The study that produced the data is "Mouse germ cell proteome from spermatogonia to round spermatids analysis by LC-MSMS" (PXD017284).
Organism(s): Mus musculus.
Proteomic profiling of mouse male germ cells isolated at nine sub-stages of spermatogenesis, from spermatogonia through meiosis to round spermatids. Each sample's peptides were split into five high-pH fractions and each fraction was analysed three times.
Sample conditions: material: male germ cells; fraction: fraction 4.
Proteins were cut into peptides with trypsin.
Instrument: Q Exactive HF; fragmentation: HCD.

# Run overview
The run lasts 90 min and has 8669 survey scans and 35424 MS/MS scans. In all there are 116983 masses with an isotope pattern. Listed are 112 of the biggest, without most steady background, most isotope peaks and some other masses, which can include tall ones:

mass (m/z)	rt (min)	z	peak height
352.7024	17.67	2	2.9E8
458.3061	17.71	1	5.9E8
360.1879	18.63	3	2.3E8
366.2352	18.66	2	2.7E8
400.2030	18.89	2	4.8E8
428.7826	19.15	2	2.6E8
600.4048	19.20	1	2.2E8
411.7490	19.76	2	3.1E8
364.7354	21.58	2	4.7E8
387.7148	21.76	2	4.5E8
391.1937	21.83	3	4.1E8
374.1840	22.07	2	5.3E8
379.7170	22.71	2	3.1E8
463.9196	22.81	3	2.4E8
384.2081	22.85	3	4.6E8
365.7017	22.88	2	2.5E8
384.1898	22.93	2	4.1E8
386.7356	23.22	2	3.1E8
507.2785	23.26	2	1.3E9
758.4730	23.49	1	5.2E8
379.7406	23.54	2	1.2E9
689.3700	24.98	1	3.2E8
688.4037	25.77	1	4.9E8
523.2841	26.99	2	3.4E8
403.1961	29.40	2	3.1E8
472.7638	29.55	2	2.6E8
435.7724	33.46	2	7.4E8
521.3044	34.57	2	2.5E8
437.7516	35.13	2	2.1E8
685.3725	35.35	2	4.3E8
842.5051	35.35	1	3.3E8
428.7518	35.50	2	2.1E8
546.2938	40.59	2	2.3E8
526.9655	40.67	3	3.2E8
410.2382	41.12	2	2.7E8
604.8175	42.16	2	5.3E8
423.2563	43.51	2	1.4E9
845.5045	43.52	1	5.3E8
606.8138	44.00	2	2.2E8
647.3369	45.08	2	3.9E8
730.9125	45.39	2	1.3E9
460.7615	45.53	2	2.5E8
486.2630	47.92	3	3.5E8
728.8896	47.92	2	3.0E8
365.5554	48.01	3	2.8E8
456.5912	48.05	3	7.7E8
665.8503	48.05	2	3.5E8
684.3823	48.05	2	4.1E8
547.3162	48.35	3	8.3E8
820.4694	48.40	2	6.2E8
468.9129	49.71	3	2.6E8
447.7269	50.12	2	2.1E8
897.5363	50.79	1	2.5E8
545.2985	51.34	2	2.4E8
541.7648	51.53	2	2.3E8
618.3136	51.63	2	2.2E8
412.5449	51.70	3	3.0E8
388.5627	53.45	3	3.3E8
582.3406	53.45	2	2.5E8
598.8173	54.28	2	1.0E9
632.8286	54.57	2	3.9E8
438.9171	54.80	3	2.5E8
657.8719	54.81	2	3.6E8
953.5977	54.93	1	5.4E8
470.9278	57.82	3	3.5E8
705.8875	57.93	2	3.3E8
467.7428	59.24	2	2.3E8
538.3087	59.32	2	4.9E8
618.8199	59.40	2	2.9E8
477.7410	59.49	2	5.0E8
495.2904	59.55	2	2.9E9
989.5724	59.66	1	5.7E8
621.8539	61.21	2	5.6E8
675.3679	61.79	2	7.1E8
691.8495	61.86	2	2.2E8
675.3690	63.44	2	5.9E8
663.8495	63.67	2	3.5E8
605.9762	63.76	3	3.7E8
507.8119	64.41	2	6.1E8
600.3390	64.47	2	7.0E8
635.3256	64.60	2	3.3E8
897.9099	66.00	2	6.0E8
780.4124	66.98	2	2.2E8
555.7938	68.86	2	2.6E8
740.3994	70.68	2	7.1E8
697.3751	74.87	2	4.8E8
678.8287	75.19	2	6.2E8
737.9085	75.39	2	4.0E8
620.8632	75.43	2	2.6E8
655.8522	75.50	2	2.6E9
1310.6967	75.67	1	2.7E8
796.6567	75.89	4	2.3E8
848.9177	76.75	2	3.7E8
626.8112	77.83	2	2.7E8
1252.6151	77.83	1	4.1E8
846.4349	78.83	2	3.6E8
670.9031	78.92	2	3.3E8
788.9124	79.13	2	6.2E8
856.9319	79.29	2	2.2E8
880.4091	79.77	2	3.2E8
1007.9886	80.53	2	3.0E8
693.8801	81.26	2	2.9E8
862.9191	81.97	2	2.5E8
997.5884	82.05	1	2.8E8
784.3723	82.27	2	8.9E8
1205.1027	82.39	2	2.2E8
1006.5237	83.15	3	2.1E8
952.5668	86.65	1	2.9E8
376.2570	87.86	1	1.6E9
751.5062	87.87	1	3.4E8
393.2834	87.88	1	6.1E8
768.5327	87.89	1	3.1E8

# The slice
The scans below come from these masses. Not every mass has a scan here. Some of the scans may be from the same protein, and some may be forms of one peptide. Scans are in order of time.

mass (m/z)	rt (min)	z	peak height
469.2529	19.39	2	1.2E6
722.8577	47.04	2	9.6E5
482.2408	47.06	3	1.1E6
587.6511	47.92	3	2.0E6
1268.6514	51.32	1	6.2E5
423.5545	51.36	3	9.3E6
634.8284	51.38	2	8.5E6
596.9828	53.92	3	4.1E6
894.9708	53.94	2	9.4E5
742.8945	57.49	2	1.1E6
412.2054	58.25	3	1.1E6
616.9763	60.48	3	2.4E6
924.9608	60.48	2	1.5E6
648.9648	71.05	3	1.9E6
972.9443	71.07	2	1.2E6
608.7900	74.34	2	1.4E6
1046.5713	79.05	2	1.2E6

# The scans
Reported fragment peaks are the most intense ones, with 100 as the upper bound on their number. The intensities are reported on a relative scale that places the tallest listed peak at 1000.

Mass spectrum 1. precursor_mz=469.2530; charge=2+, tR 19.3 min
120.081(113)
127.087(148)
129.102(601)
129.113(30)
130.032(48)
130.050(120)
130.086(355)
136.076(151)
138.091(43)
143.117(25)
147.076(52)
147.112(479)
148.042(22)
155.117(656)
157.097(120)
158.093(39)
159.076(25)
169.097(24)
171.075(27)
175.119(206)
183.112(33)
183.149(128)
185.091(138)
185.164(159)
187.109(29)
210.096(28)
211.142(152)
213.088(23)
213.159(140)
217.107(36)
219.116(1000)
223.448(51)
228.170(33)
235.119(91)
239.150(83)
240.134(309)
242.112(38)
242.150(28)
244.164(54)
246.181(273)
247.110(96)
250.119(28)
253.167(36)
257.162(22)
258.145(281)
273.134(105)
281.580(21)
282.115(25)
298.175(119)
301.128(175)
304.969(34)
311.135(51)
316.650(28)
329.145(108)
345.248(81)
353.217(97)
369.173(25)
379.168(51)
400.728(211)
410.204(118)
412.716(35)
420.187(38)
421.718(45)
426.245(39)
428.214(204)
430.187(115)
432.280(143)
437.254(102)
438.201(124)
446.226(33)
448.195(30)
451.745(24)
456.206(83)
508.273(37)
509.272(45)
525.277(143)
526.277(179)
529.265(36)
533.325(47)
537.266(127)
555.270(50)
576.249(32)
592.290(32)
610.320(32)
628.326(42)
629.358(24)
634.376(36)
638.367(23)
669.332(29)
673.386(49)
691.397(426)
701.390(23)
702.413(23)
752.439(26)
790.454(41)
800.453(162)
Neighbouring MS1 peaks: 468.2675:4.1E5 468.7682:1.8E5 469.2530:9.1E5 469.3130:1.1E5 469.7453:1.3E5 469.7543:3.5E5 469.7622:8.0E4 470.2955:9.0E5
Putative peptide: M[Oxidation]VGTTSVVK - secure, 99%
Peaks accounted for: 129.102 [y1-H2O], 130.086 [y1-NH3], 147.112 [y1], 183.112 [b2-CH4SO], 219.116 [a2], 228.170 [y2-H2O], 240.134 [b3-CH4SO], 246.181 [y2], 247.110 [b2], 258.145 [int VGT], 345.248 [y3], 432.280 [y4], 437.254 [p-CH4SO^2], 533.325 [y5], 628.326 [b7-CH4SO], 634.376 [y6], 673.386 [y7-H2O], 691.397 [y7]

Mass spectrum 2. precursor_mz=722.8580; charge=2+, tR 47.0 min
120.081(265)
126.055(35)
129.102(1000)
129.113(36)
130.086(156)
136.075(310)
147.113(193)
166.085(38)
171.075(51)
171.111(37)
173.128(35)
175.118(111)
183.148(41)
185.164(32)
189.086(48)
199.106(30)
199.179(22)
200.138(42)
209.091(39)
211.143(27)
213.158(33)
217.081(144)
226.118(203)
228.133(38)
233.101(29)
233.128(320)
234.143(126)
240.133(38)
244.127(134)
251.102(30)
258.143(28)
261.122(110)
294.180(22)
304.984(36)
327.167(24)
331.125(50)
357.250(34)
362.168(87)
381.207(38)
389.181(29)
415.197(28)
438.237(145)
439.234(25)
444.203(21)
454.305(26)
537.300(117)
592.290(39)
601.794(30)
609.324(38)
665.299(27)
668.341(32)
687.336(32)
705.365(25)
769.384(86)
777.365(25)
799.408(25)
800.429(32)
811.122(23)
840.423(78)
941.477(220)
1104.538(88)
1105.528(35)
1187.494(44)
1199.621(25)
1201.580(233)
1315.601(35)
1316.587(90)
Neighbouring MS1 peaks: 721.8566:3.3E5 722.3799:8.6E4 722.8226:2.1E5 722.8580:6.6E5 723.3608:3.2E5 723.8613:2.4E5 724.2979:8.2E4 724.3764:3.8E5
Putative peptide: KDPYTATMVGFSK - secure, 99%
Peaks accounted for: 120.081 [immonium F], 129.102 [y1-H2O], 130.086 [y1-NH3], 136.075 [immonium Y], 147.113 [y1], 226.118 [b2-H2O], 233.128 [int PY-CO], 234.143 [y2], 244.127 [b2], 261.122 [int PY], 362.168 [int PYT], 381.207 [y3], 389.181 [int TMVG], 438.237 [y4], 537.300 [y5], 592.290 [y11-H2O^2], 668.341 [y6], 769.384 [y7], 777.365 [b7], 840.423 [y8], 941.477 [y9], 1104.538 [y10], 1201.580 [y11], 1316.587 [y12]

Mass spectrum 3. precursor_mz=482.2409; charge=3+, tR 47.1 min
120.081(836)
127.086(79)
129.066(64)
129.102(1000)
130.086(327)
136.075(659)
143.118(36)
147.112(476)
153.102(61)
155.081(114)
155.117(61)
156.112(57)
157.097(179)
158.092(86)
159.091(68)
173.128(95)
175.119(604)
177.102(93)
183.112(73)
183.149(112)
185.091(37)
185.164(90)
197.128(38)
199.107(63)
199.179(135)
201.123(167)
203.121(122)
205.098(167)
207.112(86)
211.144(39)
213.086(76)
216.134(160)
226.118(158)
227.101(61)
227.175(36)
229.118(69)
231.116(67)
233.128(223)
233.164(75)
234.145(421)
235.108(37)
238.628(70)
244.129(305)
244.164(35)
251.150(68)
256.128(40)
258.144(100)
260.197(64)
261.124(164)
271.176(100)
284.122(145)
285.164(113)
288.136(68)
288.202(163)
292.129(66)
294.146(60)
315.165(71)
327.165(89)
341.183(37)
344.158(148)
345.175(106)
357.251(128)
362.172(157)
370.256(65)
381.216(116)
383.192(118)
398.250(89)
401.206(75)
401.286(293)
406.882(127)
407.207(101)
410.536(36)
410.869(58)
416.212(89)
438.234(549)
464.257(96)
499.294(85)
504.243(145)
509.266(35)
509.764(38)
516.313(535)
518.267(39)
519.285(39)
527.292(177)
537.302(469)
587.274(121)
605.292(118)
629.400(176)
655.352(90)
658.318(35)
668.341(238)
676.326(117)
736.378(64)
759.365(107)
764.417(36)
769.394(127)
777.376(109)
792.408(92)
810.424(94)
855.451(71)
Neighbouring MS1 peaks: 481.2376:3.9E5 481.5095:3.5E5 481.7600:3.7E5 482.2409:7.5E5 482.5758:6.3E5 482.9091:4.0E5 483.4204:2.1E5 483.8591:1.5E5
The same neutral mass as scan 2, at another charge and at about the same time. The peaks in common include that scan's b7, y1, y2, y3, y4, y5, y6 and y7.
Putative peptide: KDPYTATMVGFSK - secure, 99%
Peaks accounted for: 120.081 [immonium F], 129.102 [y1-H2O], 130.086 [y1-NH3], 136.075 [immonium Y], 147.112 [y1], 216.134 [a2], 226.118 [b2-H2O], 227.101 [b2-NH3], 234.145 [y2], 244.129 [b2], 288.136 [int MVG], 292.129 [int GFS], 294.146 [b5-H2O^2], 341.183 [b3], 344.158 [int PYT-H2O], 362.172 [int PYT], 381.216 [y3], 438.234 [y4], 504.243 [b4], 519.285 [y5-H2O], 537.302 [y5], 587.274 [b5-H2O], 605.292 [b5], 658.318 [b6-H2O], 668.341 [y6], 676.326 [b6], 759.365 [b7-H2O], 769.394 [y7], 777.376 [b7]

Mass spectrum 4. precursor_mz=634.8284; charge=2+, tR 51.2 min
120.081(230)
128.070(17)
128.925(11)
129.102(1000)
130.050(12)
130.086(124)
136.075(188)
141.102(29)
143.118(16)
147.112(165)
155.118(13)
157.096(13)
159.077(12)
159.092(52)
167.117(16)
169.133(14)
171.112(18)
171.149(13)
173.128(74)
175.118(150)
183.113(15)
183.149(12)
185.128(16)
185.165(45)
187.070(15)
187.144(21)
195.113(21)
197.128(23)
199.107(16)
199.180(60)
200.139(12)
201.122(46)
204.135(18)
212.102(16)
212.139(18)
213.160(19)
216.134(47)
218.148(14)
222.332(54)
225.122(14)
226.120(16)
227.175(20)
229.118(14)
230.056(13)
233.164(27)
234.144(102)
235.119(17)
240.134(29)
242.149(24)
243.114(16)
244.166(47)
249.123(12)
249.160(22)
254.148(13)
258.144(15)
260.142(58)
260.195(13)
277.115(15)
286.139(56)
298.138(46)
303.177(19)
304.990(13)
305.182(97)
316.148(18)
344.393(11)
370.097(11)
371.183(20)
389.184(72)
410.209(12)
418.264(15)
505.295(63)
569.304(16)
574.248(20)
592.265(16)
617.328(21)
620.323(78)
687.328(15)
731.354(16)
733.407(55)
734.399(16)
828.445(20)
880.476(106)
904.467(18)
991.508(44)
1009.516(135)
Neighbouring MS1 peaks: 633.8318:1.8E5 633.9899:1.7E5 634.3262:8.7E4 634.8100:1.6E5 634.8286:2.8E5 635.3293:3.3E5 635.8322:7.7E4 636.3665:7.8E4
Putative peptide: MKEFLDSLASK - secure, 99%
Peaks accounted for: 120.081 [immonium F], 129.102 [y1-H2O], 130.086 [y1-NH3], 147.112 [y1], 216.134 [y2-H2O], 234.144 [y2], 243.114 [b2-NH3], 260.142 [b2], 298.138 [int LDS-H2O], 305.182 [y3], 316.148 [int LDS], 389.184 [b3], 418.264 [y4], 505.295 [y5], 569.304 [y10^2], 620.323 [y6], 733.407 [y7], 880.476 [y8], 991.508 [y9-H2O], 1009.516 [y9]

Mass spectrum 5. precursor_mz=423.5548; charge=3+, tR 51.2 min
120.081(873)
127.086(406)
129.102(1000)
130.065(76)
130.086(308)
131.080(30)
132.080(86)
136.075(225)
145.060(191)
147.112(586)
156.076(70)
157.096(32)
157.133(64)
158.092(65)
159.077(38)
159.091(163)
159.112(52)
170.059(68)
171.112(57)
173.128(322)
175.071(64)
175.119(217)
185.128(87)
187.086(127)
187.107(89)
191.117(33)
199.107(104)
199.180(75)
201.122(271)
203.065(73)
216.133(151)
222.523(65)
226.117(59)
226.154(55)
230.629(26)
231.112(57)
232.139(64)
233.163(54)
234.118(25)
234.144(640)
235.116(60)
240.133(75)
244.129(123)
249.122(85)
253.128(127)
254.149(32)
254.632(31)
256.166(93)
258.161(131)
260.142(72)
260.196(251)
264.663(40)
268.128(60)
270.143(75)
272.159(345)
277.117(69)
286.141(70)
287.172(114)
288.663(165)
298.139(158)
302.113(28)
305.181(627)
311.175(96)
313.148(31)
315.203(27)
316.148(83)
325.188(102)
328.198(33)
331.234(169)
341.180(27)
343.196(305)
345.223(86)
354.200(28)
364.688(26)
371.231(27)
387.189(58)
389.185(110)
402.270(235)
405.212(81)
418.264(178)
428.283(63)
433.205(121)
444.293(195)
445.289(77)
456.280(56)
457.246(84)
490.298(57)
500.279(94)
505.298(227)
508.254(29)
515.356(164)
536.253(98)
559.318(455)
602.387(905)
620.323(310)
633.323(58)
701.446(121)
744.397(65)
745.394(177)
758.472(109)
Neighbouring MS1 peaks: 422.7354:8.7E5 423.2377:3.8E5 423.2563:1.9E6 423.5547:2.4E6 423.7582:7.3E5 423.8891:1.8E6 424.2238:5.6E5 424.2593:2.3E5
The same neutral mass as scan 4, in a different charge state and at about the same time. Recurring here: that scan's b2, b3, y1, y2, y3, y4, y5 and y6.
Putative peptide: MKEFLDSLASK - secure, 99%
Peaks accounted for: 120.081 [immonium F], 129.102 [y1-H2O], 130.086 [y1-NH3], 147.112 [y1], 201.122 [y4-NH3^2], 216.133 [y2-H2O], 234.144 [y2], 254.149 [int SLA-H2O], 260.142 [b2], 272.159 [int SLA], 287.172 [y3-H2O], 298.139 [int LDS-H2O], 305.181 [y3], 316.148 [int LDS], 387.189 [int DSLA], 389.185 [b3], 405.212 [int KEF], 418.264 [y4], 505.298 [y5], 508.254 [a4], 536.253 [b4], 620.323 [y6]

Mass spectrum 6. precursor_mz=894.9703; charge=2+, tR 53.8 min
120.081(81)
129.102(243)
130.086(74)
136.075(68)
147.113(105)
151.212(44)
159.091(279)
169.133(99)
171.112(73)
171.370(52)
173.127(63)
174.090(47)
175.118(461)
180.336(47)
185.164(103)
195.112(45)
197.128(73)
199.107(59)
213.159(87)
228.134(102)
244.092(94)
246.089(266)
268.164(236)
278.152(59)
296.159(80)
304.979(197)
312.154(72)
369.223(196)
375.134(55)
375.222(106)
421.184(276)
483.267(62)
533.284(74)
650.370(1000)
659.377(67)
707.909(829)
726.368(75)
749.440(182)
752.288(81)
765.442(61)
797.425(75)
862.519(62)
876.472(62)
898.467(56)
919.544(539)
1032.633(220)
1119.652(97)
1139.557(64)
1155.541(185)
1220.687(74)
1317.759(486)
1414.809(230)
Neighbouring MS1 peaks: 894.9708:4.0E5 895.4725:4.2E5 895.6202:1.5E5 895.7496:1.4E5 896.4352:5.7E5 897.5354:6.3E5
Putative peptide: MNEPPTSLGLVPHQIR - secure, 99%
Peaks accounted for: 169.133 [int VP-CO], 171.112 [int LG], 175.118 [y1], 185.164 [int LV-CO], 195.112 [int PP], 197.128 [int VP], 199.107 [int PT], 213.159 [int LV], 244.092 [int NE], 246.089 [b2], 296.159 [int PPT], 375.134 [b3], 650.370 [y5], 659.377 [y12^2], 707.909 [y13^2], 749.440 [y6], 862.519 [y7], 919.544 [y8], 1032.633 [y9], 1119.652 [y10], 1139.557 [b11], 1220.687 [y11], 1317.759 [y12], 1414.809 [y13]

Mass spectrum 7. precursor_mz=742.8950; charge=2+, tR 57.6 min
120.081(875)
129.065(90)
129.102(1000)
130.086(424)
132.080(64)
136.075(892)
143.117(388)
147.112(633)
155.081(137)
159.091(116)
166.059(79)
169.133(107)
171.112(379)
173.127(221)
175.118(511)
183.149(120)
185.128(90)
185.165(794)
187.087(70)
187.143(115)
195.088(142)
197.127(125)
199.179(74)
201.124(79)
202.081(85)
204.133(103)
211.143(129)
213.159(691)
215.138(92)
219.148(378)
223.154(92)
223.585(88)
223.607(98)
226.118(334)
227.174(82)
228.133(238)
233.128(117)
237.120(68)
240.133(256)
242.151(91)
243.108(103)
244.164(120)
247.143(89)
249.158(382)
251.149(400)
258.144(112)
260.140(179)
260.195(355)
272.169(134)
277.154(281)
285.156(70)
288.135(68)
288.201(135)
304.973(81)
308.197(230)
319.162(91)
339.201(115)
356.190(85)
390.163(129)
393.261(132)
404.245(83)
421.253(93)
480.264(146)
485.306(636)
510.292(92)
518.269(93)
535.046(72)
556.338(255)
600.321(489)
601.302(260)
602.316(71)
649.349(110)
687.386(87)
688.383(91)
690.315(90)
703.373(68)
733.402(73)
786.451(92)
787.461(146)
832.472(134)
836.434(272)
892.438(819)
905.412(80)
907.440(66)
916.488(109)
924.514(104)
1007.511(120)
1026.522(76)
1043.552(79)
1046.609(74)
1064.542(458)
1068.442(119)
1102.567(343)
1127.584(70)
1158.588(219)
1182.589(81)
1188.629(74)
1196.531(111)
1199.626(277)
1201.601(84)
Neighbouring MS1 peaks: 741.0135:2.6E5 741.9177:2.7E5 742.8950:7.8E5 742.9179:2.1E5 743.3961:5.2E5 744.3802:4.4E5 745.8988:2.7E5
Putative peptide: AVLHGPFNPYELK - secure, 99%
Peaks accounted for: 120.081 [immonium F], 129.102 [y1-H2O], 130.086 [y1-NH3], 136.075 [immonium Y], 143.117 [a2], 147.112 [y1], 171.112 [b2], 260.195 [y2], 390.163 [int PYE], 393.261 [a4], 421.253 [b4], 601.302 [y10^2], 649.349 [y5], 836.434 [b8], 1007.511 [y8], 1064.542 [y9], 1201.601 [y10]
Looks chimeric with: IVLNQEVMAPGAIK, charge 2, m/z 741.92; its peaks: 213.159 [b2], 485.306 [y5], 687.386 [y7], 786.451 [y8], 1043.552 [y10]

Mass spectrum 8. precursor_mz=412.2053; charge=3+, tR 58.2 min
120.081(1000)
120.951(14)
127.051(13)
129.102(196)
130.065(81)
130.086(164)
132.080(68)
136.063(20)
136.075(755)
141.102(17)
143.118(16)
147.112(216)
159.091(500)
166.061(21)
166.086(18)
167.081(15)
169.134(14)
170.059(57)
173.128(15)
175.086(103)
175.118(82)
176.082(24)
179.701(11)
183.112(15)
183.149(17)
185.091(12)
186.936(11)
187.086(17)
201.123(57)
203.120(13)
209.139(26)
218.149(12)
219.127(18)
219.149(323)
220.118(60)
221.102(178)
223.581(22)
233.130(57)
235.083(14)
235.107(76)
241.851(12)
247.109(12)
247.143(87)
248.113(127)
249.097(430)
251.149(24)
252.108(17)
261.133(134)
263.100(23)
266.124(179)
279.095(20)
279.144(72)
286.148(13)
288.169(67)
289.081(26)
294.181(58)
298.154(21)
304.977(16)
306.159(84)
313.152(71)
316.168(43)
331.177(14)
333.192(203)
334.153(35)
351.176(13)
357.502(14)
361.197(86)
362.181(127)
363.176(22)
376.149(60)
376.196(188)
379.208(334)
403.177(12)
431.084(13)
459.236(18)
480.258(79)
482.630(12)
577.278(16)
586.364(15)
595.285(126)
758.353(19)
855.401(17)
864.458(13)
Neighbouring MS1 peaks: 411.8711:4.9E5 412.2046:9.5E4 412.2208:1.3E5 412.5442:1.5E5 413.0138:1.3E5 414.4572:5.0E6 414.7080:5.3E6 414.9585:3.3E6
Putative peptide: QHIPYDFWK isolated at M+1 - secure, 99%
Peaks accounted for: 120.081 [immonium F], 129.102 [y1-H2O], 130.086 [y1-NH3], 136.075 [immonium Y], 147.112 [y1], 159.091 [immonium W], 235.107 [int DF-CO], 248.113 [b2-H2O], 249.097 [b2-NH3], 251.149 [int HI], 263.100 [int DF], 266.124 [b2], 279.095 [int YD], 306.159 [int FW-CO], 316.168 [y2-NH3], 333.192 [y2], 334.153 [int FW], 361.197 [b3-H2O], 362.181 [b3-NH3], 376.149 [int PYD], 379.208 [b3], 459.236 [b4-NH3], 480.258 [y3], 577.278 [y4-H2O], 595.285 [y4], 758.353 [y5], 855.401 [y6]

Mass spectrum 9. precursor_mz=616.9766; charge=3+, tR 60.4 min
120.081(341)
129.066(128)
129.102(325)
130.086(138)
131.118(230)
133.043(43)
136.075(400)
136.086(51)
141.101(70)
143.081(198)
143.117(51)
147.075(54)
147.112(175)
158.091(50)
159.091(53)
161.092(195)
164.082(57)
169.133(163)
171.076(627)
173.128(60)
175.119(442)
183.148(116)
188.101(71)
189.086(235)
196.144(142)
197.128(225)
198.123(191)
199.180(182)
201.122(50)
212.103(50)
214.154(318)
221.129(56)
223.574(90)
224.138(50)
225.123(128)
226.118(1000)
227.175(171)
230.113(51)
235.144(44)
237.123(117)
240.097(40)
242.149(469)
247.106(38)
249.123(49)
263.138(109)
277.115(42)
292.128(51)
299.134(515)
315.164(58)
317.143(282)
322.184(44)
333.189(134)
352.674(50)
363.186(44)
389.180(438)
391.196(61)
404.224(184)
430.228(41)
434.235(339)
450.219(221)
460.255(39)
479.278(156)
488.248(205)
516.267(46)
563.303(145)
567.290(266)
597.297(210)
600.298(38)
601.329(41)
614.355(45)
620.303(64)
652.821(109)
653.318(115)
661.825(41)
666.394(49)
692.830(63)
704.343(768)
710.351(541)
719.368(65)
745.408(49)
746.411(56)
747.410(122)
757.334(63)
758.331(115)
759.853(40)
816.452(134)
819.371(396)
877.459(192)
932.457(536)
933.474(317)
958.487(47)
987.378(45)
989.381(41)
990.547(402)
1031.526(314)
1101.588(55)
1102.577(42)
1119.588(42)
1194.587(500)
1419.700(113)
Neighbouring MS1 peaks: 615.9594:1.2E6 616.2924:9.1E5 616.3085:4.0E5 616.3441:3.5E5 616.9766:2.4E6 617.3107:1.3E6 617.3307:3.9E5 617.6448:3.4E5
Putative peptide: STQLPQYVLDHYTQR - secure, 99%
Peaks accounted for: 136.075 [immonium Y], 158.091 [y1-NH3], 161.092 [a2], 171.076 [b2-H2O], 175.119 [y1], 189.086 [b2], 299.134 [b3-H2O], 317.143 [b3], 352.674 [y5^2], 389.180 [int PQY], 391.196 [int QYV], 404.224 [y3], 430.228 [b4], 488.248 [int PQYV], 516.267 [y8^2], 567.290 [y4], 601.329 [int PQYVL], 652.821 [y10-H2O^2], 653.318 [y10-NH3^2], 661.825 [y10^2], 704.343 [y5], 710.351 [y11^2], 819.371 [y6], 932.457 [y7], 1031.526 [y8], 1194.587 [y9], 1419.700 [y11]
Looks chimeric with: KLLMMAGIDDC[Carbamidomethyl]YTSAR, charge 3, m/z 615.62; its peaks: 333.189 [y3], 434.235 [y4], 597.297 [y5], 745.408 [b7], 987.378 [y8]

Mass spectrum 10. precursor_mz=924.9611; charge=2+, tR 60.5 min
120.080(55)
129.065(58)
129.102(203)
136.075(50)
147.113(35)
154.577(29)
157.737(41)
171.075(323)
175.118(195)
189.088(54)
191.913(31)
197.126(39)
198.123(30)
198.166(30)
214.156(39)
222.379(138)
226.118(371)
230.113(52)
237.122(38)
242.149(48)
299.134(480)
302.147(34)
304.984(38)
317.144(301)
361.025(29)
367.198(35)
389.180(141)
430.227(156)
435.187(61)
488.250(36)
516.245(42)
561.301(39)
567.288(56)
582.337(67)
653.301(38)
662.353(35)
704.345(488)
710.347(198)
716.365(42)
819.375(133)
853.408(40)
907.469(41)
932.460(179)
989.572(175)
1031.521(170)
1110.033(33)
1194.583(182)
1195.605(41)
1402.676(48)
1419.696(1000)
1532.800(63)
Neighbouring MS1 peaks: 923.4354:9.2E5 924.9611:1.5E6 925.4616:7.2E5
The same neutral mass as scan 9, at another charge and at about the same time. The peaks in common include scan 9's y4, y5, y6, y7, y8, y9, y11 and y11^2.
Putative peptide: STQLPQYVLDHYTQR - secure, 99%
Peaks accounted for: 136.075 [immonium Y], 171.075 [b2-H2O], 175.118 [y1], 189.088 [b2], 198.123 [int PQ-CO], 214.156 [int QL-CO], 226.118 [int PQ], 230.113 [int TQ], 242.149 [int QL], 299.134 [b3-H2O], 317.144 [b3], 389.180 [int PQY], 430.227 [b4], 488.250 [int PQYV], 567.288 [y4], 704.345 [y5], 710.347 [y11^2], 819.375 [y6], 932.460 [y7], 1031.521 [y8], 1194.583 [y9], 1402.676 [y11-NH3], 1419.696 [y11], 1532.800 [y12]

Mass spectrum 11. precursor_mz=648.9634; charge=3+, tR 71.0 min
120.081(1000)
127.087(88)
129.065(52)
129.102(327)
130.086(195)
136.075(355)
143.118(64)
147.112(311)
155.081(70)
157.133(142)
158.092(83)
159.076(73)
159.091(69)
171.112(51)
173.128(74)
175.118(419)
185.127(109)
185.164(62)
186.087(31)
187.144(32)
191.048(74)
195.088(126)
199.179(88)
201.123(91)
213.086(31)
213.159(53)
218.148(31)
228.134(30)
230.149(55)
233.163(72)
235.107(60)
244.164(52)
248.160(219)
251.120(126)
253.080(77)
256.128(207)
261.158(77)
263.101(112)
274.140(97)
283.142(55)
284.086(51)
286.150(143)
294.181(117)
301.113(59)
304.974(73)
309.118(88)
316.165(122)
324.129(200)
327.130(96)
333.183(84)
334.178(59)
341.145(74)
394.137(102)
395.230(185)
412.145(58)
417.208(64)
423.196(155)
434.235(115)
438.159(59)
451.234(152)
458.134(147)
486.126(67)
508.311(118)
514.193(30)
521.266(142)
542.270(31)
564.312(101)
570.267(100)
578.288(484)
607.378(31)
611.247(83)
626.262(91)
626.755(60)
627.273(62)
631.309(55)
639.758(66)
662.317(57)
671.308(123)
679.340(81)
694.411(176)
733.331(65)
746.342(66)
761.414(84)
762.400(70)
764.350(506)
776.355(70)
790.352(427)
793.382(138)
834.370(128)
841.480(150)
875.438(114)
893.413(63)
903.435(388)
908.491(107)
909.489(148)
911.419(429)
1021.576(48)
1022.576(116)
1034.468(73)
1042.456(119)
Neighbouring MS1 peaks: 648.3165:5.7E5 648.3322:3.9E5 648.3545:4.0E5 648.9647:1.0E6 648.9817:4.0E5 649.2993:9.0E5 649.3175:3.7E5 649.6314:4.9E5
Putative peptide: GHEVFYGIMFDAGSTGTR - secure, 99%
Peaks accounted for: 120.081 [immonium F], 129.065 [int AG], 136.075 [immonium Y], 143.118 [int GI-CO], 158.092 [y1-NH3], 159.076 [int TG], 171.112 [int GI], 175.118 [y1], 195.088 [b2], 235.107 [int FD-CO], 263.101 [int FD], 316.165 [y3-NH3], 324.129 [b3], 333.183 [y3], 334.178 [int YGI], 417.208 [y4-NH3], 423.196 [b4], 434.235 [y4], 521.266 [y5], 542.270 [a5], 570.267 [b5], 578.288 [y6], 631.309 [y7-H2O], 733.331 [b6], 746.342 [y8-H2O], 764.350 [y8], 790.352 [b7], 875.438 [a8], 893.413 [y9-H2O], 903.435 [b8], 911.419 [y9], 1034.468 [b9], 1042.456 [y10]

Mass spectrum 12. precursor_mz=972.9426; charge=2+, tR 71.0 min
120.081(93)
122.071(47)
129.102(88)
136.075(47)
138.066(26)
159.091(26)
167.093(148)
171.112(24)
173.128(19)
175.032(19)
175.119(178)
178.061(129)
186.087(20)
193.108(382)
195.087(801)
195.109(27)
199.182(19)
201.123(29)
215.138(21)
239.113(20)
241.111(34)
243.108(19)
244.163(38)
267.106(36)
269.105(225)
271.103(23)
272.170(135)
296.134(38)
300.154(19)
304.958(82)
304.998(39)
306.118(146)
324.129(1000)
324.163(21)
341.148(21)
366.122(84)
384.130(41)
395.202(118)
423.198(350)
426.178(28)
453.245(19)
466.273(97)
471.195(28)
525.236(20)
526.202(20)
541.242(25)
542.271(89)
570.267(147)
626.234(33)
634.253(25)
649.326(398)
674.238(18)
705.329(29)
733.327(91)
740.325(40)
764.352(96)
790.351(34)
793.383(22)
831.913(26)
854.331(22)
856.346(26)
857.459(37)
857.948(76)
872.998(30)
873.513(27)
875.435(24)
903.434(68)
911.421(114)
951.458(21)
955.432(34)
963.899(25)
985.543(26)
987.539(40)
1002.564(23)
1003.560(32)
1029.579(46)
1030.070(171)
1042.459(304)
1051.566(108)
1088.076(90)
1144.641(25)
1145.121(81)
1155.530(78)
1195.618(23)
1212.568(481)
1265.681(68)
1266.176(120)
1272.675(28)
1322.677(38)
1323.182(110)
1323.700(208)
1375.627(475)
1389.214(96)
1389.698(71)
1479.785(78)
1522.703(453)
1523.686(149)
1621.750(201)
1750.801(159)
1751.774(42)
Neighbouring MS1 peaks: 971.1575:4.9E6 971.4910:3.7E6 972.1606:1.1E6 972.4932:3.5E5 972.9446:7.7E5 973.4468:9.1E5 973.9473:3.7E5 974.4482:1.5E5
Same neutral mass as scan 11, in a different charge state and at about the same time. Shared peaks include that scan's b5, b6, b7, b8, y1, y8, y9 and y10.
Putative peptide: GHEVFYGIMFDAGSTGTR - secure, 99%
Peaks accounted for: 120.081 [immonium F], 136.075 [immonium Y], 167.093 [a2], 171.112 [int GI], 175.119 [y1], 195.087 [b2], 239.113 [int HE-CO], 267.106 [int HE], 296.134 [a3], 306.118 [b3-H2O], 324.129 [b3], 395.202 [a4], 423.198 [b4], 542.271 [a5], 570.267 [b5], 649.326 [y7], 705.329 [a6], 733.327 [b6], 764.352 [y8], 790.351 [b7], 875.435 [a8], 903.434 [b8], 911.421 [y9], 1042.459 [y10], 1212.568 [y12], 1375.627 [y13], 1522.703 [y14], 1621.750 [y15], 1750.801 [y16]

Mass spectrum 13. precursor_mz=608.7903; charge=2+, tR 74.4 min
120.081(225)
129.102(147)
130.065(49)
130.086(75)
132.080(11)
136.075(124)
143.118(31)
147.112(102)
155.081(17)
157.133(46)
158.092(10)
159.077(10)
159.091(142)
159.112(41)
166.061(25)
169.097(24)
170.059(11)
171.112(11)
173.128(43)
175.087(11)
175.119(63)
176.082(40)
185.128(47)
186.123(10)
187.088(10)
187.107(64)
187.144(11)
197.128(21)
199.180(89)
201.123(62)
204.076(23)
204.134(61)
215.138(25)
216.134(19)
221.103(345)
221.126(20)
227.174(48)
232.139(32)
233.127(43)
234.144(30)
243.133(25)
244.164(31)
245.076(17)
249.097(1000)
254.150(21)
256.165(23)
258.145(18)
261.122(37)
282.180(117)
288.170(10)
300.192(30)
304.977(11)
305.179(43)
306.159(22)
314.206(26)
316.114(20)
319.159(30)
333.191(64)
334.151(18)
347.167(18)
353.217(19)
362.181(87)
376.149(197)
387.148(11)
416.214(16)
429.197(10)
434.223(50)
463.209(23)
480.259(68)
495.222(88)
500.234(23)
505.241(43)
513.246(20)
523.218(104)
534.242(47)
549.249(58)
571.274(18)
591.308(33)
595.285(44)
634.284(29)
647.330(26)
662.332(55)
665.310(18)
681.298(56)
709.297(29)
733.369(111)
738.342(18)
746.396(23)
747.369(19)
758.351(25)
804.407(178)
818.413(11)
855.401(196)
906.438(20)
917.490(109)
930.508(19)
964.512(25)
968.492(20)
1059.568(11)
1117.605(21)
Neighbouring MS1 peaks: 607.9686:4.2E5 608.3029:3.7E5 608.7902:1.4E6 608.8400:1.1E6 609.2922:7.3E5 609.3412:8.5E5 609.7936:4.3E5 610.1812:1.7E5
Putative peptide: [Gln->pyro-Glu]-QHIPYDFWK - secure, 99%
Peaks accounted for: 120.081 [immonium F], 129.102 [y1-H2O], 130.086 [y1-NH3], 136.075 [immonium Y], 147.112 [y1], 159.091 [immonium W], 221.103 [a2], 233.127 [int PY-CO], 249.097 [b2], 261.122 [int PY], 306.159 [int FW-CO], 333.191 [y2], 334.151 [int FW], 362.181 [b3], 376.149 [int PYD], 480.259 [y3], 523.218 [int PYDF], 595.285 [y4], 709.297 [int PYDFW], 758.351 [y5], 855.401 [y6], 968.492 [y7]
Looks chimeric with: VSILAAIDEASK, charge 2, m/z 608.84; its peaks: 187.107 [b2], 234.144 [y2], 300.192 [b3], 305.179 [y3], 434.223 [y4], 549.249 [y5], 662.332 [y6], 733.369 [y7], 804.407 [y8], 917.490 [y9], 1117.605 [y11]

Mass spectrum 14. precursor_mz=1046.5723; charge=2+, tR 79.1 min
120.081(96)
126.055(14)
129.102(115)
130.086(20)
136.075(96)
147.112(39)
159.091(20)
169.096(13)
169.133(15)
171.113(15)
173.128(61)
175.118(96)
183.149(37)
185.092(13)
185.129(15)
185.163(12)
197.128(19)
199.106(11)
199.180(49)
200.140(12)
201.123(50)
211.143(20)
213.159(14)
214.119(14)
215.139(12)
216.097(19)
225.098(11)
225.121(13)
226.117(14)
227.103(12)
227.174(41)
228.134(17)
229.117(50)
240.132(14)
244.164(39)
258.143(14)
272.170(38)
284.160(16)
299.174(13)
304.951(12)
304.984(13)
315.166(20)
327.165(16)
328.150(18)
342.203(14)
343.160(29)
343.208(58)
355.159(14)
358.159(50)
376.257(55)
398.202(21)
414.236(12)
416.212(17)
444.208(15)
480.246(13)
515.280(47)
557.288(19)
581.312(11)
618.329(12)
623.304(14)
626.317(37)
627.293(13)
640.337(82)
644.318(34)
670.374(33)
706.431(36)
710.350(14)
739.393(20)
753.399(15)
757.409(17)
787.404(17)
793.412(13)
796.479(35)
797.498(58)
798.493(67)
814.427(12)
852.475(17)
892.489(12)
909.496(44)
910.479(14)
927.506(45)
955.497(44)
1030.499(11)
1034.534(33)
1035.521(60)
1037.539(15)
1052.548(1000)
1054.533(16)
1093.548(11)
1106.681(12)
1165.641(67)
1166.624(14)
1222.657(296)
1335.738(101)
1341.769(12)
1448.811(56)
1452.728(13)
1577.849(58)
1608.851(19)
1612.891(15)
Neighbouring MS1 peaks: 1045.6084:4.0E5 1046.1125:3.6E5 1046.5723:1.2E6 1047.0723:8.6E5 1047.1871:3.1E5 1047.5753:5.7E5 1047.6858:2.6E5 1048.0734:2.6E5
Putative peptide: TVTNVELLGLPPAFPAEAPR - secure, 99%
Peaks accounted for: 120.081 [immonium F], 169.096 [int PA], 171.113 [int LG], 173.128 [a2], 175.118 [y1], 183.149 [int LP-CO], 199.180 [int LL-CO], 201.123 [b2], 211.143 [int LP], 214.119 [int NV], 216.097 [int TN], 227.174 [int LL], 229.117 [int VE], 272.170 [y2], 284.160 [b3-H2O], 315.166 [int VTN], 342.203 [int VEL], 343.160 [int NVE], 343.208 [y3], 398.202 [b4-H2O], 414.236 [int VTNV], 416.212 [b4], 444.208 [int TNVE], 515.280 [b5], 623.304 [y6-NH3], 626.317 [b6-H2O], 627.293 [b6-NH3], 640.337 [y6], 644.318 [b6], 739.393 [b7-H2O], 757.409 [b7], 787.404 [y7], 852.475 [b8-H2O], 909.496 [b9-H2O], 910.479 [b9-NH3], 927.506 [b9], 955.497 [y9], 1034.534 [y10-H2O], 1035.521 [y10-NH3], 1052.548 [y10], 1165.641 [y11], 1222.657 [y12], 1335.738 [y13], 1448.811 [y14], 1577.849 [y15]

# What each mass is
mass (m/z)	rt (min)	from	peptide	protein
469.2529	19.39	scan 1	M[Oxidation]VGTTSVVK	Qrich1
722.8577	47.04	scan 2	KDPYTATMVGFSK	Tbc1d15
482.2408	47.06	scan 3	KDPYTATMVGFSK	Tbc1d15
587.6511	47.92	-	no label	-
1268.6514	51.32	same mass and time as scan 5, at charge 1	MKEFLDSLASK	Qrich1
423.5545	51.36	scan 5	MKEFLDSLASK	Qrich1
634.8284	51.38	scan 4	MKEFLDSLASK	Qrich1
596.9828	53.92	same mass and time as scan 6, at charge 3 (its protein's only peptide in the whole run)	MNEPPTSLGLVPHQIR	Atg7 (rests on one peptide)
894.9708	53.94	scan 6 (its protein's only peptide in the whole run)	MNEPPTSLGLVPHQIR	Atg7 (rests on one peptide)
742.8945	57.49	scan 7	AVLHGPFNPYELK	Tdrd9
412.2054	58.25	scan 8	QHIPYDFWK isolated at M+1	Entpd6
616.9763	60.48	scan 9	STQLPQYVLDHYTQR	Tdrd9
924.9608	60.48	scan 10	STQLPQYVLDHYTQR	Tdrd9
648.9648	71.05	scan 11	GHEVFYGIMFDAGSTGTR	Entpd6
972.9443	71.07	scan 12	GHEVFYGIMFDAGSTGTR	Entpd6
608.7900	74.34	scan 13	[Gln->pyro-Glu]-QHIPYDFWK	Entpd6
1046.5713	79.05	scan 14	TVTNVELLGLPPAFPAEAPR	Tdrd9

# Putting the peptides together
- Scans 1, 4 and 5: 2 peptides of Transcriptional regulator QRICH1 (Qrich1, Q3UA37). These scans cover residues 27-37 and 362-370 of its 777 residues.
- Scans 7, 9, 10 and 14: 3 peptides of ATP-dependent RNA helicase TDRD9 (Tdrd9, Q14BI7). These scans cover residues 19-38, 164-178 and 1148-1160 of its 1383 residues.
- Scans 8, 11, 12 and 13: 2 peptides of Ectonucleoside triphosphate diphosphohydrolase 6 (Entpd6, Q3U0P5). These scans cover residues 69-86 and 137-145 of its 455 residues.